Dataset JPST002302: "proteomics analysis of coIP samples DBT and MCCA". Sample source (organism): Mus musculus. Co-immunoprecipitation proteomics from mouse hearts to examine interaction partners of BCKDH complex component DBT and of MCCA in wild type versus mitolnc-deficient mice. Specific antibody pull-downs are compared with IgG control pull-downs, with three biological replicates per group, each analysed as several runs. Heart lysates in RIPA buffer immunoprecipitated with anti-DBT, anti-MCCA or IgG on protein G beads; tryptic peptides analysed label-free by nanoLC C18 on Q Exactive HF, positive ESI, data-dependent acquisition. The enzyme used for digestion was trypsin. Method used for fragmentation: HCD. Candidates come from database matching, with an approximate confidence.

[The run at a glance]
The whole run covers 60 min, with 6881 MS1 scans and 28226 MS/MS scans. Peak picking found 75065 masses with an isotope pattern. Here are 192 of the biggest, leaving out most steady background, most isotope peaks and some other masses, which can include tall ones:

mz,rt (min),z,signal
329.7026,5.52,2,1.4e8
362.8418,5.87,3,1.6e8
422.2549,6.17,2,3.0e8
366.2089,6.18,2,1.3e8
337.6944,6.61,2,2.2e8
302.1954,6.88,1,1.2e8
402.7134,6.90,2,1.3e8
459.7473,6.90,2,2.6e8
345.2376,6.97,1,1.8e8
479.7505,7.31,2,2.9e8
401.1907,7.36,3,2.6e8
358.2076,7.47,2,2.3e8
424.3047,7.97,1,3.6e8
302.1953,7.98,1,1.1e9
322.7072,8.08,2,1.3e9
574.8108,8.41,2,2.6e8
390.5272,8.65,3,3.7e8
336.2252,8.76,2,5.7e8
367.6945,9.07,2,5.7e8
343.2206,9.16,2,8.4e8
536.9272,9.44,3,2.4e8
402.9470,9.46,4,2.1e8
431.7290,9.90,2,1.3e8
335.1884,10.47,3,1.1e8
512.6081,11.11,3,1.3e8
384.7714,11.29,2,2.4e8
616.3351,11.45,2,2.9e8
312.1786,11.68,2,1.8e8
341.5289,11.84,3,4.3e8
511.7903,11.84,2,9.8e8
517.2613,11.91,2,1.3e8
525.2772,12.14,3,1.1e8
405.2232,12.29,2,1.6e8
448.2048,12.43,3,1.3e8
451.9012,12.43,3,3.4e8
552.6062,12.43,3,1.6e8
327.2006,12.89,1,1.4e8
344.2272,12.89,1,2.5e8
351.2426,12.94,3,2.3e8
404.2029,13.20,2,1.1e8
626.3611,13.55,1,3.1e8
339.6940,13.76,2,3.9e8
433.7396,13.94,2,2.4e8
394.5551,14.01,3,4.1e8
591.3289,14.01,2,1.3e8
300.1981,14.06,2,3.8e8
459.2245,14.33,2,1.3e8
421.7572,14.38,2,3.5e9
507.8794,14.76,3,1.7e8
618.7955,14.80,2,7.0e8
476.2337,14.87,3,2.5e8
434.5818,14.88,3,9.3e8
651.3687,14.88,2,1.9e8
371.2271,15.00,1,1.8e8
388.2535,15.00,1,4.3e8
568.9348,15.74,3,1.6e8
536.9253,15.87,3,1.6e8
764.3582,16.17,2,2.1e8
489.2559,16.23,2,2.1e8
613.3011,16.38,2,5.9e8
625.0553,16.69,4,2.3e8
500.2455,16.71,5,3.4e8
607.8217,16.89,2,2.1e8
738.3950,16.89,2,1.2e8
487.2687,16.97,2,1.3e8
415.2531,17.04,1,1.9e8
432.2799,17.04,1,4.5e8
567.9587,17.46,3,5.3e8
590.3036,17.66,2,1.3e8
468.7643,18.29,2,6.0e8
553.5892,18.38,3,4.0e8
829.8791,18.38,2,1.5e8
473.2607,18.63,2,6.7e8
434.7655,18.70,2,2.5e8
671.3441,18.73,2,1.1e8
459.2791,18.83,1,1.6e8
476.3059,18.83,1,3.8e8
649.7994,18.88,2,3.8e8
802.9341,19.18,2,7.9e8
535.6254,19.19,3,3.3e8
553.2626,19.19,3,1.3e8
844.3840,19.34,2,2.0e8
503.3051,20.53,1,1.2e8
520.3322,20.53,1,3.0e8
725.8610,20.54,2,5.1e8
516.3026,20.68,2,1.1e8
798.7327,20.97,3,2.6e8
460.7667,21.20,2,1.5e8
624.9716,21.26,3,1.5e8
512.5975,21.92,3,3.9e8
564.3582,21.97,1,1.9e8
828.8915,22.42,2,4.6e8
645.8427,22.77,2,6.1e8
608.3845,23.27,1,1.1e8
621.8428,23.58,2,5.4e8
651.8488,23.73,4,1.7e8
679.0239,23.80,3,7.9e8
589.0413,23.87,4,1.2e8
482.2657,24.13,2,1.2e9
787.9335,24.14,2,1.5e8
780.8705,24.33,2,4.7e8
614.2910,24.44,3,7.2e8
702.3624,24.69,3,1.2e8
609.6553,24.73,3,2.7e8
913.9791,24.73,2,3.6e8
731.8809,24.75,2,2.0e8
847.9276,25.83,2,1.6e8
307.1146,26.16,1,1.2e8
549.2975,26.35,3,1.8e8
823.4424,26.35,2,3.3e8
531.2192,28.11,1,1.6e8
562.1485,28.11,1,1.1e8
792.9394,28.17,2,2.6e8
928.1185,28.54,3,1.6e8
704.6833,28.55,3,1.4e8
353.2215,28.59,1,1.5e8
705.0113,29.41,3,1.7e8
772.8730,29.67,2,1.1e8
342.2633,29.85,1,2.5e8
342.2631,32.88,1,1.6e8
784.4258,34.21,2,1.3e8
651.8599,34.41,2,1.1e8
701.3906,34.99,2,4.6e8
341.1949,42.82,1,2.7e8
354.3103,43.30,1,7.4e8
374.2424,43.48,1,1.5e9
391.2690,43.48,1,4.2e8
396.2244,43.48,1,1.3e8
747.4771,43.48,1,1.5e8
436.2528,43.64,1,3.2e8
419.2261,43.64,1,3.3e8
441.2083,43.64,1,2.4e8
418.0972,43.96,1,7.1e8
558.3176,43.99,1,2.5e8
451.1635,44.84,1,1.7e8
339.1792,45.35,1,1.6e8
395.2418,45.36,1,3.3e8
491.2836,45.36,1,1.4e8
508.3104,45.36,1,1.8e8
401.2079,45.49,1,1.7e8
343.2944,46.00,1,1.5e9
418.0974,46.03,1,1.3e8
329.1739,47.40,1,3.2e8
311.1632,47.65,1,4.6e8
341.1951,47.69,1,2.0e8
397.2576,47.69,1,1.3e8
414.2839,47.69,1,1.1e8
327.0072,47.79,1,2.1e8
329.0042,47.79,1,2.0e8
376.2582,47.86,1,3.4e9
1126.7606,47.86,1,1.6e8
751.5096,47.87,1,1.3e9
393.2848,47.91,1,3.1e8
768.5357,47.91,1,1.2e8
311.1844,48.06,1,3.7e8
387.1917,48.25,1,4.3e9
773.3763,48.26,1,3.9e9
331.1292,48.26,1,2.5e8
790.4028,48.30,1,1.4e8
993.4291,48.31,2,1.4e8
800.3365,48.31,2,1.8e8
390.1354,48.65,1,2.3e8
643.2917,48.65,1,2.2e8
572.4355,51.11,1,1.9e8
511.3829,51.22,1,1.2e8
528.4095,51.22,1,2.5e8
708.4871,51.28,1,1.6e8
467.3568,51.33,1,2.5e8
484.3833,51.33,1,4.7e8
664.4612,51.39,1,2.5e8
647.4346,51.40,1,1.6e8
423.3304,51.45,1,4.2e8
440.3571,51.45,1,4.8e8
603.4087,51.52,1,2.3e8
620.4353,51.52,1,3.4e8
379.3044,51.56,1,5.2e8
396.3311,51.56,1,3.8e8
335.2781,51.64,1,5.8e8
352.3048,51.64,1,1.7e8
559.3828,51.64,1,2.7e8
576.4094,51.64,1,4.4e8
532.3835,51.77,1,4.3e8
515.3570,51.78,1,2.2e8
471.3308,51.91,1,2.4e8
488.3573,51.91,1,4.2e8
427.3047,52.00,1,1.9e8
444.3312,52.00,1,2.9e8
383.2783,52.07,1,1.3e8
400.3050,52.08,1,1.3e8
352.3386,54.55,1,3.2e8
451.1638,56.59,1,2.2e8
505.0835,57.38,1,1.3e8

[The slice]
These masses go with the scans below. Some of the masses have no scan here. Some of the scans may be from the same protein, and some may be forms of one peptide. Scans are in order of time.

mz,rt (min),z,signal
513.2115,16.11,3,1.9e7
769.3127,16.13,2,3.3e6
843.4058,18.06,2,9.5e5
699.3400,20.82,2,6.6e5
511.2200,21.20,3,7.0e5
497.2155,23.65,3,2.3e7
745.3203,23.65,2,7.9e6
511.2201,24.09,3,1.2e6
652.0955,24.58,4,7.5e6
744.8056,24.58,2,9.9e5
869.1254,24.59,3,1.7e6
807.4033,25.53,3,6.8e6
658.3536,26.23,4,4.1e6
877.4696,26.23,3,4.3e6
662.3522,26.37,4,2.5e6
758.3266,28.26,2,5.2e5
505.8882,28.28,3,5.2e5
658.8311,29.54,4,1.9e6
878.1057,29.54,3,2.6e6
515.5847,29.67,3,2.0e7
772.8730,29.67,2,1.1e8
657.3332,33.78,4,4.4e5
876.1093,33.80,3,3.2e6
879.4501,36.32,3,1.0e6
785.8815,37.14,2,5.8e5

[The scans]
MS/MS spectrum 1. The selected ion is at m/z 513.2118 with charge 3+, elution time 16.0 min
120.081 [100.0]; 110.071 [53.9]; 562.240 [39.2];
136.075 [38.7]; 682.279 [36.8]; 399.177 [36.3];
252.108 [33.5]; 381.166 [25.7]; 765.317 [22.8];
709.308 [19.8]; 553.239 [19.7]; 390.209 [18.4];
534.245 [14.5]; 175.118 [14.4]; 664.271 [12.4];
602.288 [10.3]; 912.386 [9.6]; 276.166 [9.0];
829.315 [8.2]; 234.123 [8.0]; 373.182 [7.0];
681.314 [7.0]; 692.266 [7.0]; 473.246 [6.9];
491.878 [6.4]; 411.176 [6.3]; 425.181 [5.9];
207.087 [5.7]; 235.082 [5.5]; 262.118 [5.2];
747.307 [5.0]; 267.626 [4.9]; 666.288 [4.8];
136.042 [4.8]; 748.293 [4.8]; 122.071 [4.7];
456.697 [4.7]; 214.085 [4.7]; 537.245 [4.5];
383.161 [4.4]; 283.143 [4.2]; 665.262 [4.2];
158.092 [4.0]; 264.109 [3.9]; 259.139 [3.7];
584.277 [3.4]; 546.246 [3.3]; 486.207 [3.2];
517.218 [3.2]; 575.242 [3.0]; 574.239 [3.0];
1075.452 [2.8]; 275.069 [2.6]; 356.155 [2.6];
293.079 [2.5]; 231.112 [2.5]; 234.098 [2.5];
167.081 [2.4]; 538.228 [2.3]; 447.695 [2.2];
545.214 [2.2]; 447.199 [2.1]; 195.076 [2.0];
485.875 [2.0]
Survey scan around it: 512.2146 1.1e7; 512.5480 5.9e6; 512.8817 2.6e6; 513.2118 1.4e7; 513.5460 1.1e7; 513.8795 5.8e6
Match: HNFYFM[Oxidation]EM[Dioxidation]NTR, probability 90%
Source protein: Methylcrotonoyl-CoA carboxylase subunit alpha, mitochondrial (Mccc1, Q99MR8)
Annotation:
* 110.071 = immonium H
* 120.081 = immonium F
* 136.075 = immonium Y
* 158.092 = y1-NH3
* 175.118 = y1
* 234.098 = b2-H2O
* 234.123 = internal NF-CO
* 235.082 = b2-NH3
* 252.108 = b2
* 259.139 = y2-NH3
* 262.118 = internal NF
* 275.069 = internal EM[Dioxidation]-H2O
* 276.166 = y2
* 293.079 = internal EM[Dioxidation]
* 373.182 = y3-NH3
* 381.166 = b3-H2O
* 390.209 = y3
* 399.177 = b3
* 425.181 = internal NFY
* 491.878 = p-CH4SO+++
* 534.245 = a4
* 545.214 = b4-NH3
* 553.239 = y4
* 562.240 = b4
* 664.271 = y5-H2O
* 681.314 = a5
* 682.279 = y5
* 692.266 = y10-NH3++
* 709.308 = b5
* 765.317 = y6-CH4SO
* 829.315 = y6
* 912.386 = y7-CH4SO
* 1075.452 = y8-CH4SO

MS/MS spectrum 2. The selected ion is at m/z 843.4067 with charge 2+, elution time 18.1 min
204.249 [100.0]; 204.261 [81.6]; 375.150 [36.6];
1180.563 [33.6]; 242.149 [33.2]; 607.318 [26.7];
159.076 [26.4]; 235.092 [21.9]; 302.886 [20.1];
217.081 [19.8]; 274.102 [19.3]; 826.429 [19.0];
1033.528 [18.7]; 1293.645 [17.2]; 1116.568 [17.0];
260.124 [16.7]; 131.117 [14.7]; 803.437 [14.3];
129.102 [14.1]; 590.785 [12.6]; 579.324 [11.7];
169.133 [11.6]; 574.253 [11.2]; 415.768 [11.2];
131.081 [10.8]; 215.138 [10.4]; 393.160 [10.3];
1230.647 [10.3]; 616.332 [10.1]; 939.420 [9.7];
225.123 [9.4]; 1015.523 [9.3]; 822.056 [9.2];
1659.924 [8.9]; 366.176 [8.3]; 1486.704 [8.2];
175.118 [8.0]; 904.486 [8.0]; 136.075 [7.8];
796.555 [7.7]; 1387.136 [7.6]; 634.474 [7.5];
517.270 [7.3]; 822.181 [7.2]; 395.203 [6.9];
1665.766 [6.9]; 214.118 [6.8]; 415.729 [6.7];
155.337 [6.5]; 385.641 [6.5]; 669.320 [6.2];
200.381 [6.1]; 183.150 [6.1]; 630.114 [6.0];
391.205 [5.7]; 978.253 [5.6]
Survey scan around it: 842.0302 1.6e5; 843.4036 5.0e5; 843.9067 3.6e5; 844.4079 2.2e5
Match: LQVEHPVTEM[Oxidation]ITGTD, probability 99%
Source protein: Methylcrotonoyl-CoA carboxylase subunit alpha, mitochondrial (Mccc1, Q99MR8)
Annotation:
* 217.081 = y2-H2O
* 225.123 = b2-NH3
* 235.092 = y2
* 242.149 = b2
* 260.124 = internal TGT
* 274.102 = y3-H2O
* 366.176 = internal VEH
* 375.150 = y4-H2O
* 393.160 = y4
* 517.270 = b9++
* 574.253 = internal PVTEM[Oxidation]
* 579.324 = a5
* 590.785 = b10++
* 607.318 = b5
* 803.437 = b7
* 904.486 = b8
* 1015.523 = b9-H2O
* 1033.528 = b9
* 1116.568 = b10-CH4SO
* 1180.563 = b10
* 1293.645 = b11

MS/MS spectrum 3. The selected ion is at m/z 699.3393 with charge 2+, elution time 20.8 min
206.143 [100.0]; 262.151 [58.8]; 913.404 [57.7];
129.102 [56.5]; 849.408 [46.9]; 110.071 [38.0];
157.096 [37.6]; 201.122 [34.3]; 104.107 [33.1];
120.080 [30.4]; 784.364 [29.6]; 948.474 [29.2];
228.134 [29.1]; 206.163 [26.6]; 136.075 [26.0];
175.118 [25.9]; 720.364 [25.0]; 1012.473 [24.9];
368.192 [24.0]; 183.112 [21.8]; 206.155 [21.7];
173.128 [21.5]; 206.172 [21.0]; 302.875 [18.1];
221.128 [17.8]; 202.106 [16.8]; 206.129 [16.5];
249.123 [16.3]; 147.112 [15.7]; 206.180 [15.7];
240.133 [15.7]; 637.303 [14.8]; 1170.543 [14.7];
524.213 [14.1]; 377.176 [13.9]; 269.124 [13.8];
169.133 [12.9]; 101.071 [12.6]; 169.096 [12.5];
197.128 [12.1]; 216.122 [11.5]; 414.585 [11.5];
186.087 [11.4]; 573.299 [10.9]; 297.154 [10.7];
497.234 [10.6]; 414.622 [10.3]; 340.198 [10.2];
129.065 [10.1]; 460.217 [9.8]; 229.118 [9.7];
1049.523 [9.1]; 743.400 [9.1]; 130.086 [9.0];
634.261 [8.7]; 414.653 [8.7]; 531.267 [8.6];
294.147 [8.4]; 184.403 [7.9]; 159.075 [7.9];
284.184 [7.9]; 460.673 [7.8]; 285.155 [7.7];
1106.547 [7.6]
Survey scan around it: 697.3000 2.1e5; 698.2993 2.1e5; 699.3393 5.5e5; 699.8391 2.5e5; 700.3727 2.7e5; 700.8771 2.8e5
Match: VGAGTVEFIM[Oxidation]DSR, probability 99%
Source protein: Methylcrotonoyl-CoA carboxylase subunit alpha, mitochondrial (Mccc1, Q99MR8)
Annotation:
* 120.080 = immonium F
* 129.102 = a2
* 157.096 = b2
* 175.118 = y1
* 186.087 = internal GAG
* 228.134 = b3
* 262.151 = y2
* 285.155 = b4
* 368.192 = b5-H2O
* 377.176 = y3
* 460.217 = y4-CH4SO
* 524.213 = y4
* 573.299 = y5-CH4SO
* 720.364 = y6-CH4SO
* 784.364 = y6
* 849.408 = y7-CH4SO
* 913.404 = y7
* 948.474 = y8-CH4SO
* 1012.473 = y8
* 1049.523 = y9-CH4SO
* 1106.547 = y10-CH4SO
* 1170.543 = y10

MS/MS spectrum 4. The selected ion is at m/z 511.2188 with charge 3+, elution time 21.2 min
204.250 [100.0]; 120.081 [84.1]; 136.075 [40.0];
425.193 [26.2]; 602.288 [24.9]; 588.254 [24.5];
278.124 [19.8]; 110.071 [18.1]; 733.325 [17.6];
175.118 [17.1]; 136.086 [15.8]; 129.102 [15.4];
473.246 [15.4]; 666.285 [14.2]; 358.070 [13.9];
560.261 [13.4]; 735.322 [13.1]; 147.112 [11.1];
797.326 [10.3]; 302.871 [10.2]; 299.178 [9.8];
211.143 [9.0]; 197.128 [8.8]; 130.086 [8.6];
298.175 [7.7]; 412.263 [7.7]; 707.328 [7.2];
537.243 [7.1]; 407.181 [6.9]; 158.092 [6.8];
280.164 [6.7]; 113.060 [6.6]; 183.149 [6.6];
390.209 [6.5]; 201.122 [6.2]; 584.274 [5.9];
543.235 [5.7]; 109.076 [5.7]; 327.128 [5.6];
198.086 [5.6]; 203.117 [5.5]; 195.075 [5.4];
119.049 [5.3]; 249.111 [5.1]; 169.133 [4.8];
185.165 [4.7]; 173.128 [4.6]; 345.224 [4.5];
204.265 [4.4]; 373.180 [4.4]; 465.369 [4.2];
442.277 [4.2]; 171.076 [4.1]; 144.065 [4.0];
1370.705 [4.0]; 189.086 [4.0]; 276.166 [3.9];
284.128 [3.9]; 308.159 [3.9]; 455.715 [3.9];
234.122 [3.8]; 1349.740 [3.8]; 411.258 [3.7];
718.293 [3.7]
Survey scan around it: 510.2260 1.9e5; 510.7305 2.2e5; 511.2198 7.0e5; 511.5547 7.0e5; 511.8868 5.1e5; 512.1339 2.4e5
Relative to scan 1, this peptide measures about 5.98 Da lighter. Shared peaks include scan 1's y1, y2 and y3.
Match: [Delta:H(2)C(2)]-HNFYFMEM[Oxidation]NTR, probability 85%
Source protein: Methylcrotonoyl-CoA carboxylase subunit alpha, mitochondrial (Mccc1, Q99MR8)
Annotation:
* 110.071 = immonium H
* 120.081 = immonium F
* 136.075 = immonium Y
* 136.086 = a1
* 158.092 = y1-NH3
* 175.118 = y1
* 276.166 = y2
* 278.124 = b2
* 373.180 = y3-NH3
* 390.209 = y3
* 407.181 = b3-H2O
* 425.193 = b3
* 473.246 = y4-CH4SO
* 537.243 = y4
* 560.261 = a4
* 588.254 = b4
* 602.288 = y5-CH4SO
* 666.285 = y5
* 707.328 = a5
* 718.293 = b5-NH3
* 733.325 = y6-CH4SO
* 735.322 = b5
* 797.326 = y6

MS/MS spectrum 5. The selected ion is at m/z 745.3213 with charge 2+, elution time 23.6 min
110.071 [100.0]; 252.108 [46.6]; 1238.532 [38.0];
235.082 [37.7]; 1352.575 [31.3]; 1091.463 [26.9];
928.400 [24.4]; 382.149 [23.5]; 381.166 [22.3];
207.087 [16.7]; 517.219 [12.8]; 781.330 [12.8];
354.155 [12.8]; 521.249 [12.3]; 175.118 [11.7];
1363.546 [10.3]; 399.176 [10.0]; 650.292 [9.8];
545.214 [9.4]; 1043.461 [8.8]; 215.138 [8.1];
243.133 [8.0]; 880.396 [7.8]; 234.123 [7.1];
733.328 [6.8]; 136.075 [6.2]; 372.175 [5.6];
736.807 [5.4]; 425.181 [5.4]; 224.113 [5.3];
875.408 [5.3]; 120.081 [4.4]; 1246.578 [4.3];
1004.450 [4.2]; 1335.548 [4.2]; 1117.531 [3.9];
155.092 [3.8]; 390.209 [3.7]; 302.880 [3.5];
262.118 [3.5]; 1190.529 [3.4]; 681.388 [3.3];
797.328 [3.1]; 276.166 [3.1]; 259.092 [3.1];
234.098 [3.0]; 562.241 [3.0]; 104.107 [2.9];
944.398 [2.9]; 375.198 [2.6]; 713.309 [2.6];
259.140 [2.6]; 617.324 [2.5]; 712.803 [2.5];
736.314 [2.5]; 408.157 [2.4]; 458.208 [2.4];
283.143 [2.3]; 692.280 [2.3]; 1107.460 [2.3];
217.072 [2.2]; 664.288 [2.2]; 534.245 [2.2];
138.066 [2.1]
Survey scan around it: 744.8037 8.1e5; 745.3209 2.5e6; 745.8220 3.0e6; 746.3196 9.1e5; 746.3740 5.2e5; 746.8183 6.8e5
Relative to scan 4, the neutral mass is about 42.01 Da lighter. The peaks in common include scan 4's y1, y2 and y3.
Match: HNFYFMEMNTR, probability 99%
Source protein: Methylcrotonoyl-CoA carboxylase subunit alpha, mitochondrial (Mccc1, Q99MR8)
Annotation:
* 110.071 = immonium H
* 120.081 = immonium F
* 136.075 = immonium Y
* 175.118 = y1
* 224.113 = a2
* 234.098 = b2-H2O
* 234.123 = internal NF-CO
* 235.082 = b2-NH3
* 252.108 = b2
* 259.140 = y2-NH3
* 262.118 = internal NF
* 276.166 = y2
* 381.166 = b3-H2O
* 382.149 = b3-NH3
* 390.209 = y3
* 399.176 = b3
* 408.157 = internal FME
* 425.181 = internal NFY
* 458.208 = internal FYF
* 521.249 = y4
* 534.245 = a4
* 545.214 = b4-NH3
* 562.241 = b4
* 650.292 = y5
* 692.280 = b5-NH3
* 736.314 = p-H2O++
* 736.807 = p-NH3++
* 781.330 = y6
* 928.400 = y7
* 1091.463 = y8
* 1238.532 = y9
* 1335.548 = y10-NH3
* 1352.575 = y10
Further peaks fit a co-eluting peptide: IEELEEEIEAER (2+), giving b2 243.133, b3 372.175, y3 375.198, y5 617.324, y7 875.408, y8 1004.450, y9 1117.531, y10 1246.578

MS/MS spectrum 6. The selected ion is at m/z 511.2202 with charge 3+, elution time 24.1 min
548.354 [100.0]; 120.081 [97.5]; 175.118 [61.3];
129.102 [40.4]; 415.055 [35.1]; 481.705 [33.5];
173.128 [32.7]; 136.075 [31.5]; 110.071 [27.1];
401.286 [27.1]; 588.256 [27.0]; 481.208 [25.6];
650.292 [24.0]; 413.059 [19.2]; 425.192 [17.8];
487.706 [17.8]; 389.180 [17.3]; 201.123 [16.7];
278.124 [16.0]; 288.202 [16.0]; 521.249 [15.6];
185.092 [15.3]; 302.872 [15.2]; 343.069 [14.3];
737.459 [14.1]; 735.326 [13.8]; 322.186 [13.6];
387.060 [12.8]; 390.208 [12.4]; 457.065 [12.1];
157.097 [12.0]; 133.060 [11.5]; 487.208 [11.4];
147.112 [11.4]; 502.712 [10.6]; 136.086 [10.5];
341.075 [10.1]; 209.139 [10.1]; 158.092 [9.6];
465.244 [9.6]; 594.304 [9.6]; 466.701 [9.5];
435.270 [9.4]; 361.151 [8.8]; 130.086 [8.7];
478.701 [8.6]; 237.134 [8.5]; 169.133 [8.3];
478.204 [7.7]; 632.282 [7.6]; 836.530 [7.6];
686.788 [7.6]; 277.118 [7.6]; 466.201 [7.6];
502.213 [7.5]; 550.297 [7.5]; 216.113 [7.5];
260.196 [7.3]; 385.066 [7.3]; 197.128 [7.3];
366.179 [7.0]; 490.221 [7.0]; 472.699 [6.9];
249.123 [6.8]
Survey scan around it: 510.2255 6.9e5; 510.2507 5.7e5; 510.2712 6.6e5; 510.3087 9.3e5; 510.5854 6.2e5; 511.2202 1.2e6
The same precursor as scan 4, but 3 min later. A modification may sit on another residue here, which would move the fragments between the two sites. The peaks in common include that scan's b2, b3, b4, b5, y1 and y3.
Match: [Delta:H(2)C(2)]-HNFYFM[Oxidation]EMNTR, probability 85%
Source protein: Methylcrotonoyl-CoA carboxylase subunit alpha, mitochondrial (Mccc1, Q99MR8)
Annotation:
* 110.071 = immonium H
* 120.081 = immonium F
* 136.075 = immonium Y
* 136.086 = a1
* 158.092 = y1-NH3
* 175.118 = y1
* 278.124 = b2
* 390.208 = y3
* 425.192 = b3
* 472.699 = y7++
* 521.249 = y4
* 588.256 = b4
* 632.282 = y5-H2O
* 650.292 = y5
* 735.326 = b5

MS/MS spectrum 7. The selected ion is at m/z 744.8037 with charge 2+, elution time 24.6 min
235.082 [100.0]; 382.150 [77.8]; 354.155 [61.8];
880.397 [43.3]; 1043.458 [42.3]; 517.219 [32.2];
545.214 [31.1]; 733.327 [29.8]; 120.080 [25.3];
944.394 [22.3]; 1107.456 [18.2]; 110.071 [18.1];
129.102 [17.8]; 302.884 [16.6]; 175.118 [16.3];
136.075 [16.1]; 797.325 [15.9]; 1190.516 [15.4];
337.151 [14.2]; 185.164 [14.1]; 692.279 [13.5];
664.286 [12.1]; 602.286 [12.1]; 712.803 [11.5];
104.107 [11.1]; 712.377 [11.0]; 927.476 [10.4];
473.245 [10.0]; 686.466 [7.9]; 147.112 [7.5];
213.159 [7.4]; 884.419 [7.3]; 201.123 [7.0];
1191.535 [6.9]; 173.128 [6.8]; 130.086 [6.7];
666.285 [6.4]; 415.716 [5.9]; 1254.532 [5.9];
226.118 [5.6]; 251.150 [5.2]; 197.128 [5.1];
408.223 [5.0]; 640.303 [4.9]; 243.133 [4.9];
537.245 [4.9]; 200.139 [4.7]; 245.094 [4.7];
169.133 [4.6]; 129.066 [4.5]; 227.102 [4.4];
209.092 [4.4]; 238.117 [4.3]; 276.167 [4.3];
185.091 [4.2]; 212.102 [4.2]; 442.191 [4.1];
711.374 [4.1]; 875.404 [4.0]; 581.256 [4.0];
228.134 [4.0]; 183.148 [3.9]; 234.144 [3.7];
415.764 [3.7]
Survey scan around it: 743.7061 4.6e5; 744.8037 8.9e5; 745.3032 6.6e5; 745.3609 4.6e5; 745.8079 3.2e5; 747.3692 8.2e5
Compared with scan 4, the neutral mass is about 43.04 Da lighter. The peaks in common include scan 4's y1, y2, y4, y5 and y6. Moved by the same mass: scan 4's b2 to 235.082, b3 to 382.150, b4 to 545.214, b5 to 692.279.
Match: HN[Ammonia-loss]FYFMEM[Oxidation]NTR, probability 75%
Source protein: Methylcrotonoyl-CoA carboxylase subunit alpha, mitochondrial (Mccc1, Q99MR8), if the peptide is right
Annotation:
* 110.071 = immonium H
* 120.080 = immonium F
* 136.075 = immonium Y
* 175.118 = y1
* 235.082 = b2
* 276.167 = y2
* 354.155 = a3
* 382.150 = b3
* 473.245 = y4-CH4SO
* 517.219 = a4
* 537.245 = y4
* 545.214 = b4
* 602.286 = y5-CH4SO
* 664.286 = a5
* 666.285 = y5
* 692.279 = b5
* 712.803 = p-CH4SO++
* 733.327 = y6-CH4SO
* 797.325 = y6
* 880.397 = y7-CH4SO
* 944.394 = y7
* 1043.458 = y8-CH4SO
* 1107.456 = y8
* 1254.532 = y9

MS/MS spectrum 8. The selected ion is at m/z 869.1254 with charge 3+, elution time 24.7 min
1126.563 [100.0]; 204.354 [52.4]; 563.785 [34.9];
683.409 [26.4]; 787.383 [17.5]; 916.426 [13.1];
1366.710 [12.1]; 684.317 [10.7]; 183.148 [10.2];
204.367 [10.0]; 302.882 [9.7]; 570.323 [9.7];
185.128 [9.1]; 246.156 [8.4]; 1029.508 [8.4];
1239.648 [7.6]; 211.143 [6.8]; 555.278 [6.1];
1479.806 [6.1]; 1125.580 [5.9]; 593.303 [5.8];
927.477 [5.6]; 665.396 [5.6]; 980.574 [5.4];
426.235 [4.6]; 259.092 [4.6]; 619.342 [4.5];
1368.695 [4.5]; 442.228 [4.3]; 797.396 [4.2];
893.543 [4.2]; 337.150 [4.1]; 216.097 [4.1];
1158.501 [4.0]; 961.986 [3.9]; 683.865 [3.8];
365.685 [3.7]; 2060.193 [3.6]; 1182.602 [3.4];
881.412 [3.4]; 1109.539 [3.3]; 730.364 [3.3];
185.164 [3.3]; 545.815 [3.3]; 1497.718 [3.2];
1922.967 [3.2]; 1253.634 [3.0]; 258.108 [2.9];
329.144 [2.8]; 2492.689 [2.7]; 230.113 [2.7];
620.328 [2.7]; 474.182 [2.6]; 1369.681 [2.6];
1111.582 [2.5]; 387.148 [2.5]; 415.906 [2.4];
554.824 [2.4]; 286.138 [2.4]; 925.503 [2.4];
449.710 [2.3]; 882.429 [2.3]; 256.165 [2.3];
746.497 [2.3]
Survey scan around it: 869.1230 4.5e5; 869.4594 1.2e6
Match: IAAGEKIPLSQEEIPLQ[Deamidated]GHAFEAR, probability 99%
Source protein: Methylcrotonoyl-CoA carboxylase subunit alpha, mitochondrial (Mccc1, Q99MR8)
Annotation:
* 183.148 = internal IP-CO
* 185.128 = b2
* 211.143 = internal IP
* 216.097 = internal SQ
* 230.113 = internal QE-CO
* 246.156 = y2
* 256.165 = b3
* 258.108 = internal QE
* 259.092 = internal EE
* 329.144 = internal AAGE
* 365.685 = y6++
* 387.148 = internal QEE
* 426.235 = internal PLSQ
* 442.228 = b5
* 449.710 = y8-H2O++
* 474.182 = internal SQEE
* 545.815 = b11-H2O++
* 554.824 = b11++
* 555.278 = y10-NH3++
* 563.785 = y10++
* 570.323 = b6
* 593.303 = y5
* 619.342 = b12++
* 620.328 = y11++
* 665.396 = b7-H2O
* 683.409 = b7
* 683.865 = b13++
* 684.317 = internal PLSQEE
* 730.364 = y6
* 787.383 = y7
* 893.543 = b9
* 916.426 = y8
* 961.986 = y17++
* 980.574 = b10
* 1029.508 = y9
* 1109.539 = y10-NH3
* 1126.563 = y10
* 1239.648 = y11
* 1366.710 = b13
* 1368.695 = y12
* 1479.806 = b14
* 1497.718 = y13
* 1922.967 = y17

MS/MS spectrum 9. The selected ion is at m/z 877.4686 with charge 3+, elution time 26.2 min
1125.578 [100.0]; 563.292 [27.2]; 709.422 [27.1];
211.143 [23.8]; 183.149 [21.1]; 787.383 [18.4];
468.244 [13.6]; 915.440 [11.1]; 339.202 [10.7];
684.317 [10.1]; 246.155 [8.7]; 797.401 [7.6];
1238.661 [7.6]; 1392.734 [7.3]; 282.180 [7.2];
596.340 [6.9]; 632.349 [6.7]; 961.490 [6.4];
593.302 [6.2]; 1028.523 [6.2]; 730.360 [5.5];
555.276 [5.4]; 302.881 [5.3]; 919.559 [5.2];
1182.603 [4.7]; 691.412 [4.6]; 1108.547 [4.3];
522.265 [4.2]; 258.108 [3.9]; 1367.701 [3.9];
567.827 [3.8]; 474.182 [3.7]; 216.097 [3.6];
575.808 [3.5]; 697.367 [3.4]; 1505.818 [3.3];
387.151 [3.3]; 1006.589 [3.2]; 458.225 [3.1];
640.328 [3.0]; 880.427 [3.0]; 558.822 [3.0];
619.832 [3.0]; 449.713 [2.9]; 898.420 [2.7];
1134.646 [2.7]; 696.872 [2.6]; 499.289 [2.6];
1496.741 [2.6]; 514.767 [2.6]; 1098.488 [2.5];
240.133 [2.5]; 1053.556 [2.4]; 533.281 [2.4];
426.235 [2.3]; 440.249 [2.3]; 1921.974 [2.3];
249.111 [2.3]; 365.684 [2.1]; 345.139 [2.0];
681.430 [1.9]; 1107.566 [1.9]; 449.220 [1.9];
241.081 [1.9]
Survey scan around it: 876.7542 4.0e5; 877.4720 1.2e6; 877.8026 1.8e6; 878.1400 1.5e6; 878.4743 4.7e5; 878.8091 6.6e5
Against scan 8, this peptide measures about 25.03 Da heavier. Recurring here: that scan's y2, y5, y6, y6++ and y7.
Match: [Delta:H(2)C(2)]-IAAGEKIPLSQEEIPLQGHAFEAR, probability 90%
Source protein: Methylcrotonoyl-CoA carboxylase subunit alpha, mitochondrial (Mccc1, Q99MR8)
Annotation:
* 183.149 = a2
* 211.143 = b2
* 216.097 = internal SQ
* 246.155 = y2
* 258.108 = internal QE
* 282.180 = b3
* 339.202 = b4
* 345.139 = internal SQE
* 365.684 = y6++
* 387.151 = internal QEE
* 426.235 = internal PLSQ
* 440.249 = a5
* 449.220 = y8-H2O++
* 449.713 = y8-NH3++
* 458.225 = y8++
* 468.244 = b5
* 474.182 = internal SQEE
* 514.767 = y9++
* 522.265 = y4
* 533.281 = internal PLQGH
* 555.276 = internal PLSQE
* 558.822 = b11-H2O++
* 563.292 = y10++
* 567.827 = b11++
* 593.302 = y5
* 596.340 = b6
* 619.832 = y11++
* 632.349 = b12++
* 681.430 = a7
* 684.317 = internal PLSQEE
* 691.412 = b7-H2O
* 696.872 = b13++
* 697.367 = b13++ iso1
* 709.422 = b7
* 730.360 = y6
* 787.383 = y7
* 898.420 = y8-NH3
* 915.440 = y8
* 919.559 = b9
* 961.490 = y17++
* 1006.589 = b10
* 1028.523 = y9
* 1107.566 = y10-H2O
* 1108.547 = y10-NH3
* 1125.578 = y10
* 1134.646 = b11
* 1238.661 = y11
* 1367.701 = y12
* 1392.734 = b13
* 1496.741 = y13
* 1505.818 = b14
* 1921.974 = y17

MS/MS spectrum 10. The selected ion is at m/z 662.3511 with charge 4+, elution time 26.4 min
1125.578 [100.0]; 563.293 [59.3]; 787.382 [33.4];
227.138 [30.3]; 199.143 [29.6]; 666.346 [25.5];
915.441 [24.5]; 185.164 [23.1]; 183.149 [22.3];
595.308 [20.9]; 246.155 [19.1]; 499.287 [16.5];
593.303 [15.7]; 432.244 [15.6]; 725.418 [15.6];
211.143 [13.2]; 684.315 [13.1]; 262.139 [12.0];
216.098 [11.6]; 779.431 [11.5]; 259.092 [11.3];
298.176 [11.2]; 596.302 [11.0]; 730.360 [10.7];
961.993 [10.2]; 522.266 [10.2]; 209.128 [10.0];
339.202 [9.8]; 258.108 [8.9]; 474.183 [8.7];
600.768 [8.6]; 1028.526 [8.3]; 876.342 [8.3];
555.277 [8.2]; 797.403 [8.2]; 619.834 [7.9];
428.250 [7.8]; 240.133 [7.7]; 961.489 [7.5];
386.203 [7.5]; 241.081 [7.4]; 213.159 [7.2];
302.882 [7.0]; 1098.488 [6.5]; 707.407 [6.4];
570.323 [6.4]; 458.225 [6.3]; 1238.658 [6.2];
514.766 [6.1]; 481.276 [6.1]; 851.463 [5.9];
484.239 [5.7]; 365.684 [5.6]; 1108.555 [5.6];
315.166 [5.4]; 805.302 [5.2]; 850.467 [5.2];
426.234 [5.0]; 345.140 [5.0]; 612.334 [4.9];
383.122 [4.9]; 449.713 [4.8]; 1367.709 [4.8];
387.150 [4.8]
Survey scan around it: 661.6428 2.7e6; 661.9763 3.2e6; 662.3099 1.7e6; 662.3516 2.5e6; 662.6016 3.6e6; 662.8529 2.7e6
Relative to scan 9, this peptide measures about 15.99 Da heavier. The peaks in common include scan 9's y9, y9++, y10, y10++, y11, y11++, y12 and y17++. Shifted by that mass: scan 9's b2 to 227.138, b3 to 298.176, b5 to 484.239, b6 to 612.334, b7 to 725.418.
Match: [Acetyl]-IAAGEKIPLSQEEIPLQGHAFEAR, probability 85%
Source protein: Methylcrotonoyl-CoA carboxylase subunit alpha, mitochondrial (Mccc1, Q99MR8)
Annotation:
* 183.149 = internal IP-CO
* 199.143 = a2
* 209.128 = b2-H2O
* 211.143 = internal IP
* 216.098 = internal SQ
* 227.138 = b2
* 241.081 = internal EE-H2O
* 246.155 = y2
* 258.108 = internal QE
* 259.092 = internal EE
* 298.176 = b3
* 315.166 = internal GEK
* 339.202 = internal PLQ
* 345.140 = internal SQE
* 365.684 = y6++
* 386.203 = internal AGEK
* 387.150 = internal QEE
* 426.234 = internal PLSQ
* 428.250 = internal GEKI
* 449.713 = y8-NH3++
* 458.225 = y8++
* 474.183 = internal SQEE
* 484.239 = b5
* 514.766 = y9++
* 522.266 = y4
* 555.277 = internal PLSQE
* 563.293 = y10++
* 593.303 = y5
* 595.308 = b6-NH3
* 612.334 = b6
* 619.834 = y11++
* 684.315 = internal PLSQEE
* 707.407 = b7-H2O
* 725.418 = b7
* 730.360 = y6
* 787.382 = y7
* 915.441 = y8
* 961.489 = y17++
* 961.993 = y17++ iso1
* 1028.526 = y9
* 1108.555 = y10-NH3
* 1125.578 = y10
* 1238.658 = y11
* 1367.709 = y12

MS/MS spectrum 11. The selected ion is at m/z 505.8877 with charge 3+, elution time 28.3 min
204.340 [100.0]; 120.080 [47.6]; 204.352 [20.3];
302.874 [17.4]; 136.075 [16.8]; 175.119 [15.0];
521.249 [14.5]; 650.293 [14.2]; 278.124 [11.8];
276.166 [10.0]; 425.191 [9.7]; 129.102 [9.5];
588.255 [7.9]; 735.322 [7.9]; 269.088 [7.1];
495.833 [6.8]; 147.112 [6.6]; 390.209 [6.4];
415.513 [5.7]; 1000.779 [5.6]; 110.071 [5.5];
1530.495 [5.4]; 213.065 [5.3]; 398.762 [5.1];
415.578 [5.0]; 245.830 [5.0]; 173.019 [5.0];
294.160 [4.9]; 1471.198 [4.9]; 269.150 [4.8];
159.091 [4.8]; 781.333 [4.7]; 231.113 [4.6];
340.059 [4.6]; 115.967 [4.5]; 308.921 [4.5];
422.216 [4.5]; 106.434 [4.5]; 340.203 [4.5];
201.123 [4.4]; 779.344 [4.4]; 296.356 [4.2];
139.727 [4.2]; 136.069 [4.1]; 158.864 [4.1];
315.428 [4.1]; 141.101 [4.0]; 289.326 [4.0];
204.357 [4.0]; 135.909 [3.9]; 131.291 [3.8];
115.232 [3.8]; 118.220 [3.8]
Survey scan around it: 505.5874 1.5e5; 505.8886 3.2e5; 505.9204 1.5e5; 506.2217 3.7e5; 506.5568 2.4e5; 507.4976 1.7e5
Against scan 4, this peptide measures about 15.99 Da lighter. Recurring here: that scan's b2, b3, b4, b5, y1, y2 and y3. Moved by the same mass: that scan's y4 to 521.249, y5 to 650.293, y6 to 781.333.
Match: [Delta:H(2)C(2)]-HNFYFMEMNTR, probability 85%
Source protein: Methylcrotonoyl-CoA carboxylase subunit alpha, mitochondrial (Mccc1, Q99MR8)
Annotation:
* 110.071 = immonium H
* 120.080 = immonium F
* 136.075 = immonium Y
* 175.119 = y1
* 276.166 = y2
* 278.124 = b2
* 390.209 = y3
* 425.191 = b3
* 521.249 = y4
* 588.255 = b4
* 650.293 = y5
* 735.322 = b5
* 781.333 = y6

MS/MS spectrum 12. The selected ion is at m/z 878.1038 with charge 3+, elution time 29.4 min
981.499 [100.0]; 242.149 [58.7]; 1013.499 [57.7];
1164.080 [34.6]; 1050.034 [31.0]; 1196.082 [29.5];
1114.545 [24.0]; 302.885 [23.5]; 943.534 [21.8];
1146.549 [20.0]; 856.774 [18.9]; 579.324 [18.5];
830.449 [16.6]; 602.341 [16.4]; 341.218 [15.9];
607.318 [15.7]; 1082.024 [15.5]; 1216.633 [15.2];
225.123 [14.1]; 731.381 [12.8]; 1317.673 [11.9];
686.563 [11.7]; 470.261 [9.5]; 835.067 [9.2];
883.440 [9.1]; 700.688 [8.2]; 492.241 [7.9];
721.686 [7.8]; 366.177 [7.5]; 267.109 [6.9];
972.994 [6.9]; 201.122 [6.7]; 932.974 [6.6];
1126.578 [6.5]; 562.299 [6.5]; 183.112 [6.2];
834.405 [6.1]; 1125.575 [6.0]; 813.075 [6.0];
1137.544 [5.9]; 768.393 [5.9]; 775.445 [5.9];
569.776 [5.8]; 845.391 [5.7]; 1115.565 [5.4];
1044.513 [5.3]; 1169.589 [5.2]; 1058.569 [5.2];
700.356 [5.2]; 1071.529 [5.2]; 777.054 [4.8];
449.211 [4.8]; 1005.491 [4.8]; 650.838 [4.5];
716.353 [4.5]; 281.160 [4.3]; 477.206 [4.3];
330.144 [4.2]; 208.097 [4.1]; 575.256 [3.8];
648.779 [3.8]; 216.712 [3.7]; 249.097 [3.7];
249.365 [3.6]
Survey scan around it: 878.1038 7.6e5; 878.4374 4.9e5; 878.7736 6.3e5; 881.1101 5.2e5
Match: LQVEHPVTEM[Oxidation]ITGTDLVEWQLR with a sodium ion in place of a proton (+21.982 Da); the site is not settled, probability 90%
Source protein: Methylcrotonoyl-CoA carboxylase subunit alpha, mitochondrial (Mccc1, Q99MR8)
Annotation:
* 183.112 = internal VT-H2O
* 201.122 = internal VT
* 225.123 = b2-NH3
* 242.149 = b2
* 249.097 = internal EH-H2O
* 267.109 = internal EH
* 341.218 = b3
* 366.177 = internal VEH
* 470.261 = b4
* 579.324 = a5
* 602.341 = y4
* 607.318 = b5
* 731.381 = y5
* 830.449 = y6
* 845.391 = b15++
* 856.774 = p-CH4SO+++
* 943.534 = y7
* 981.499 = y17-CH4SO++
* 1013.499 = y17++
* 1050.034 = y18-CH4SO++
* 1058.569 = y8
* 1082.024 = y18++
* 1114.545 = y19-CH4SO++
* 1137.544 = y19-H2O++
* 1146.549 = y19++
* 1164.080 = y20-CH4SO++
* 1196.082 = y20++
* 1216.633 = y10
* 1317.673 = y11

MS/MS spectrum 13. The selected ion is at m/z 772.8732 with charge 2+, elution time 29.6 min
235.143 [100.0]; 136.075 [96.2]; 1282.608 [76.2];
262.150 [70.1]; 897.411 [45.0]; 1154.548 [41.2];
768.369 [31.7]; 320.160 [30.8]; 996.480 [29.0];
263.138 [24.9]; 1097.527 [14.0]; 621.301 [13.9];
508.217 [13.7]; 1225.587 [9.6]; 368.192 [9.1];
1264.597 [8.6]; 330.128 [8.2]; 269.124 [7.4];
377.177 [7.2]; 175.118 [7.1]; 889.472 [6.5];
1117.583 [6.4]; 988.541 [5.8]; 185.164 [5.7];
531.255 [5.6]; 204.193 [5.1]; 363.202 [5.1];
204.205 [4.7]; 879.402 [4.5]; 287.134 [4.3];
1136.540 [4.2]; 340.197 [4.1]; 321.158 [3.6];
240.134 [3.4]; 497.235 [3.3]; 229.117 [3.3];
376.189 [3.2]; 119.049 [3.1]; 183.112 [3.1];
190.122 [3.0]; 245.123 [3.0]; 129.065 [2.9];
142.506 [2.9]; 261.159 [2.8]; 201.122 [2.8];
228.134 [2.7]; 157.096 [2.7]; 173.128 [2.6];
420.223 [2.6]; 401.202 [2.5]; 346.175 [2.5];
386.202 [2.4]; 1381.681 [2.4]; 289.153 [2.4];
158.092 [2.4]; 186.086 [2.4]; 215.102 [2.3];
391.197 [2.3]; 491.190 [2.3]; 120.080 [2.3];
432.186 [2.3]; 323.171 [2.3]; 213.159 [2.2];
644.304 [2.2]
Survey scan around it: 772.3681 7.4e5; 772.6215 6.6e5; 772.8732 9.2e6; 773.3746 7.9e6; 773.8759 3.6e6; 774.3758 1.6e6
Compared with scan 3, this peptide measures about 147.07 Da heavier. The peaks in common include that scan's y1, y2 and y3.
Match: YVGAGTVEFIMDSR, probability 99%
Source protein: Methylcrotonoyl-CoA carboxylase subunit alpha, mitochondrial (Mccc1, Q99MR8)
Annotation:
* 120.080 = immonium F
* 129.065 = internal GA
* 136.075 = immonium Y
* 157.096 = internal VG
* 158.092 = y1-NH3
* 173.128 = internal TV-CO
* 175.118 = y1
* 183.112 = internal TV-H2O
* 186.086 = internal GAG
* 201.122 = internal TV
* 228.134 = internal VGA
* 229.117 = internal VE
* 235.143 = a2
* 245.123 = y2-NH3
* 261.159 = internal FI
* 262.150 = y2
* 263.138 = b2
* 287.134 = internal GAGT
* 320.160 = b3
* 363.202 = a4
* 376.189 = internal VEF
* 377.177 = y3
* 391.197 = b4
* 491.190 = y4-NH3
* 508.217 = y4
* 531.255 = b6-H2O
* 621.301 = y5
* 768.369 = y6
* 879.402 = y7-H2O
* 897.411 = y7
* 996.480 = y8
* 1097.527 = y9
* 1136.540 = y10-H2O
* 1154.548 = y10
* 1225.587 = y11
* 1264.597 = y12-H2O
* 1282.608 = y12
* 1381.681 = y13

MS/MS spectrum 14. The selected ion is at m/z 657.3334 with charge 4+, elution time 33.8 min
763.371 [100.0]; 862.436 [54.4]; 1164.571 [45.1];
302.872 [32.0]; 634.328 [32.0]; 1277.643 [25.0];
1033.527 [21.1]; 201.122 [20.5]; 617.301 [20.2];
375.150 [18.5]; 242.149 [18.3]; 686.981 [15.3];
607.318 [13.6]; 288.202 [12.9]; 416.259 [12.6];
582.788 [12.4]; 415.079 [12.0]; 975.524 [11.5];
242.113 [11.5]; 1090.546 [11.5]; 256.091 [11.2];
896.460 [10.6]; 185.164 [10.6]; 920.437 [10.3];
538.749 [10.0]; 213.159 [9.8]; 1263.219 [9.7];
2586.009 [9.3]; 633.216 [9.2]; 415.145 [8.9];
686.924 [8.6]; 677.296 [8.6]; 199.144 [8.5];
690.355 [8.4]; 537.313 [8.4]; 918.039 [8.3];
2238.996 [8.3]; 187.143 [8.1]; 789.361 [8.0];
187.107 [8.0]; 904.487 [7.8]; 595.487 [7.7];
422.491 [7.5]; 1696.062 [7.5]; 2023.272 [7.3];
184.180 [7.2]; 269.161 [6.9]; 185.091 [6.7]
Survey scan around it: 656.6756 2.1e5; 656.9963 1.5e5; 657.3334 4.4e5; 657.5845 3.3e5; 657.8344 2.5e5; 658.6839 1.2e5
Compared with scan 2, this peptide measures about 940.51 Da heavier. Shared peaks include that scan's b2, b5, b8 and b9.
Match: LQVEHPVTEMITGTDLVEW[Dioxidation]QLR, probability 90%
Source protein: Methylcrotonoyl-CoA carboxylase subunit alpha, mitochondrial (Mccc1, Q99MR8)
Annotation:
* 185.164 = internal LV-CO
* 201.122 = internal VT
* 213.159 = internal LV
* 242.149 = b2
* 288.202 = y2
* 375.150 = internal TGTD
* 416.259 = y3
* 582.788 = b10++
* 607.318 = b5
* 617.301 = y4-NH3
* 634.328 = y4
* 763.371 = y5
* 862.436 = y6
* 904.487 = b8
* 975.524 = y7
* 1033.527 = b9
* 1090.546 = y8
* 1164.571 = b10
* 1277.643 = b11

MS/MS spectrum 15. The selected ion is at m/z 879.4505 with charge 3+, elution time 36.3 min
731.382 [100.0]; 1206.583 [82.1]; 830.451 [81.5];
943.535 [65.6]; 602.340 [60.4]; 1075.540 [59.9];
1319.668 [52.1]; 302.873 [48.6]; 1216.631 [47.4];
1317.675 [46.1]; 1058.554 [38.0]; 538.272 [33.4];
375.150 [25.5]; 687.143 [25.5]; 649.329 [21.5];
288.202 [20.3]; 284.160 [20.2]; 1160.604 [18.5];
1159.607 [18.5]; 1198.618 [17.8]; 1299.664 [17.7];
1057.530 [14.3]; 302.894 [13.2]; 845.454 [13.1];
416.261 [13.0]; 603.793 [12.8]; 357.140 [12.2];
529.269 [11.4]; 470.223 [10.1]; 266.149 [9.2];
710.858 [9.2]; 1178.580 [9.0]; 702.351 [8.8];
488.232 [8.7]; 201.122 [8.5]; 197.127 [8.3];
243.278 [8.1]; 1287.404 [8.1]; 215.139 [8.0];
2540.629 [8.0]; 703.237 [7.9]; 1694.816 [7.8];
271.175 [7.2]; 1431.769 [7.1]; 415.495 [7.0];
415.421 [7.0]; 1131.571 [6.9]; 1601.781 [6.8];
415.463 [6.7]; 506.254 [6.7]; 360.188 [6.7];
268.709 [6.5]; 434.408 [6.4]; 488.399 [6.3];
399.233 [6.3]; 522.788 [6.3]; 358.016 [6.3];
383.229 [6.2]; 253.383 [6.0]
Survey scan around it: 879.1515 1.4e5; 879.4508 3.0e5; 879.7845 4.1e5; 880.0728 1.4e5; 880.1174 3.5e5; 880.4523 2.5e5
Compared with scan 12, this peptide measures about 4.04 Da heavier. The peaks in common include scan 12's y4, y5, y6, y7, y8, y10 and y11.
Match: [Acetyl]-LQVEHPVTEMITGTDLVEWQLR, probability 75%
Source protein: Methylcrotonoyl-CoA carboxylase subunit alpha, mitochondrial (Mccc1, Q99MR8), if the peptide is right
Annotation:
* 197.127 = internal PV
* 201.122 = internal VT
* 215.139 = internal IT
* 266.149 = b2-H2O
* 271.175 = y2-NH3
* 284.160 = b2
* 288.202 = y2
* 375.150 = internal TGTD
* 383.229 = b3
* 399.233 = y3-NH3
* 416.261 = y3
* 529.269 = b9-H2O++
* 538.272 = b9++
* 602.340 = y4
* 603.793 = b10++
* 649.329 = b5
* 702.351 = b12-NH3++
* 710.858 = b12++
* 731.382 = y5
* 830.451 = y6
* 845.454 = b7
* 943.535 = y7
* 1057.530 = b9-H2O
* 1058.554 = y8
* 1075.540 = b9
* 1159.607 = y9
* 1160.604 = y9 iso1
* 1178.580 = a10
* 1198.618 = y10-H2O
* 1206.583 = b10
* 1216.631 = y10
* 1299.664 = y11-H2O
* 1317.675 = y11
* 1319.668 = b11

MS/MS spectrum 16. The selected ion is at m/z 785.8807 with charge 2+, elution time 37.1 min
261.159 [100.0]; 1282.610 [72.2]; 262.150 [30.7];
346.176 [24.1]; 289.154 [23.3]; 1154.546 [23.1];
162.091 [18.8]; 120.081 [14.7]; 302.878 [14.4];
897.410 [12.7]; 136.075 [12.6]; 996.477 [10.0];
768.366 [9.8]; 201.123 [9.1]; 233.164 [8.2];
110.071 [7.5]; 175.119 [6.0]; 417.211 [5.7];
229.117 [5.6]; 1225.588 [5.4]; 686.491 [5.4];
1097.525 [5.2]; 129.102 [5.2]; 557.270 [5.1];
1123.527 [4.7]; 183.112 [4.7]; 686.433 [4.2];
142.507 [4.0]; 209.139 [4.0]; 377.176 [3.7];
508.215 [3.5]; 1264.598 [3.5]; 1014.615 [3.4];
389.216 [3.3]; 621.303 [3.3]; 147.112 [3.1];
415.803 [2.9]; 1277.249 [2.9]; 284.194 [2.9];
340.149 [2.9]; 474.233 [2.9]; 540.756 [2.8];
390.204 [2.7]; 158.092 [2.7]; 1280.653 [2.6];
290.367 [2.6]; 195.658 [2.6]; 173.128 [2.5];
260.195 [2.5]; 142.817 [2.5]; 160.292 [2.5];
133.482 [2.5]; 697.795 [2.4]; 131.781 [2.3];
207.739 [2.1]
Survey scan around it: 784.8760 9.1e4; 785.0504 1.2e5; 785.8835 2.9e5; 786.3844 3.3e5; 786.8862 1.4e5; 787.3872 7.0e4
Compared with scan 13, the neutral mass is about 26.02 Da heavier. The peaks in common include that scan's y5, y6, y7, y8, y9, y10, y11 and y12. Shifted by that mass: scan 13's b2 to 289.154, b3 to 346.176, b4 to 417.211.
Match: [Delta:H(2)C(2)]-YVGAGTVEFIMDSR, probability 75%
Source protein: Methylcrotonoyl-CoA carboxylase subunit alpha, mitochondrial (Mccc1, Q99MR8), if the peptide is right
Annotation:
* 120.081 = immonium F
* 136.075 = immonium Y
* 158.092 = y1-NH3
* 162.091 = a1
* 173.128 = internal TV-CO
* 175.119 = y1
* 183.112 = internal TV-H2O
* 201.123 = internal TV
* 229.117 = internal VE
* 261.159 = a2
* 262.150 = y2
* 289.154 = b2
* 346.176 = b3
* 377.176 = y3
* 389.216 = a4
* 390.204 = internal EFI
* 417.211 = b4
* 474.233 = b5
* 508.215 = y4
* 540.756 = y9-NH3++
* 557.270 = b6-H2O
* 621.303 = y5
* 768.366 = y6
* 897.410 = y7
* 996.477 = y8
* 1097.525 = y9
* 1154.546 = y10
* 1225.588 = y11
* 1264.598 = y12-H2O
* 1282.610 = y12

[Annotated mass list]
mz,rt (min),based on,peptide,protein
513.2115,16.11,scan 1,HNFYFM[Oxidation]EM[Dioxidation]NTR,Mccc1
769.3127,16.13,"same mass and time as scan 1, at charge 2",HNFYFM[Oxidation]EM[Dioxidation]NTR,Mccc1
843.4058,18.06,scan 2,LQVEHPVTEM[Oxidation]ITGTD,Mccc1
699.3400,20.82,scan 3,VGAGTVEFIM[Oxidation]DSR,Mccc1
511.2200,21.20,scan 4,[Delta:H(2)C(2)]-HNFYFMEM[Oxidation]NTR,Mccc1
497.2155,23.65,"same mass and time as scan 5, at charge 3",HNFYFMEMNTR,Mccc1
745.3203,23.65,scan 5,HNFYFMEMNTR,Mccc1
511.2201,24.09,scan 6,[Delta:H(2)C(2)]-HNFYFM[Oxidation]EMNTR,Mccc1
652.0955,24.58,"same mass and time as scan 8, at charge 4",IAAGEKIPLSQEEIPLQ[Deamidated]GHAFEAR,Mccc1
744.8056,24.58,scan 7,HN[Ammonia-loss]FYFMEM[Oxidation]NTR (uncertain),"Mccc1, if the peptide is right"
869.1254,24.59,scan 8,IAAGEKIPLSQEEIPLQ[Deamidated]GHAFEAR,Mccc1
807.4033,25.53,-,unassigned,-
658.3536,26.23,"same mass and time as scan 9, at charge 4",[Delta:H(2)C(2)]-IAAGEKIPLSQEEIPLQGHAFEAR,Mccc1
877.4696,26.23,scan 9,[Delta:H(2)C(2)]-IAAGEKIPLSQEEIPLQGHAFEAR,Mccc1
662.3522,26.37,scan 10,[Acetyl]-IAAGEKIPLSQEEIPLQGHAFEAR,Mccc1
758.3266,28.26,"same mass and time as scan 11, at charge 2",[Delta:H(2)C(2)]-HNFYFMEMNTR,Mccc1
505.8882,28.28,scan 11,[Delta:H(2)C(2)]-HNFYFMEMNTR,Mccc1
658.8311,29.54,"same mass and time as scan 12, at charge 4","LQVEHPVTEM[Oxidation]ITGTDLVEWQLR plus a sodium ion in place of a proton (+21.982 Da), site not determined",Mccc1
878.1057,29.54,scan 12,LQVEHPVTEM[Oxidation]ITGTDLVEWQLR + a sodium ion in place of a proton (+21.982 Da) (site open),Mccc1
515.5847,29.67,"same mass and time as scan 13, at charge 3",YVGAGTVEFIMDSR,Mccc1
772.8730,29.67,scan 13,YVGAGTVEFIMDSR,Mccc1
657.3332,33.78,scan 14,LQVEHPVTEMITGTDLVEW[Dioxidation]QLR,Mccc1
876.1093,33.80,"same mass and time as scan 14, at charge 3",LQVEHPVTEMITGTDLVEW[Dioxidation]QLR,Mccc1
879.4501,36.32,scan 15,[Acetyl]-LQVEHPVTEMITGTDLVEWQLR (uncertain),"Mccc1, if the peptide is right"
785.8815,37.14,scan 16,[Delta:H(2)C(2)]-YVGAGTVEFIMDSR (uncertain),"Mccc1, if the peptide is right"

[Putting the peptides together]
- Scans 1, 2, 3, 4, 5, 6, 8, 9, 10, 11, 12, 13 and 14: 6 peptides of Methylcrotonoyl-CoA carboxylase subunit alpha, mitochondrial (Mccc1, Q99MR8). These scans cover residues 311-381 of its 717 residues. Scans 7, 15 and 16 may belong here too.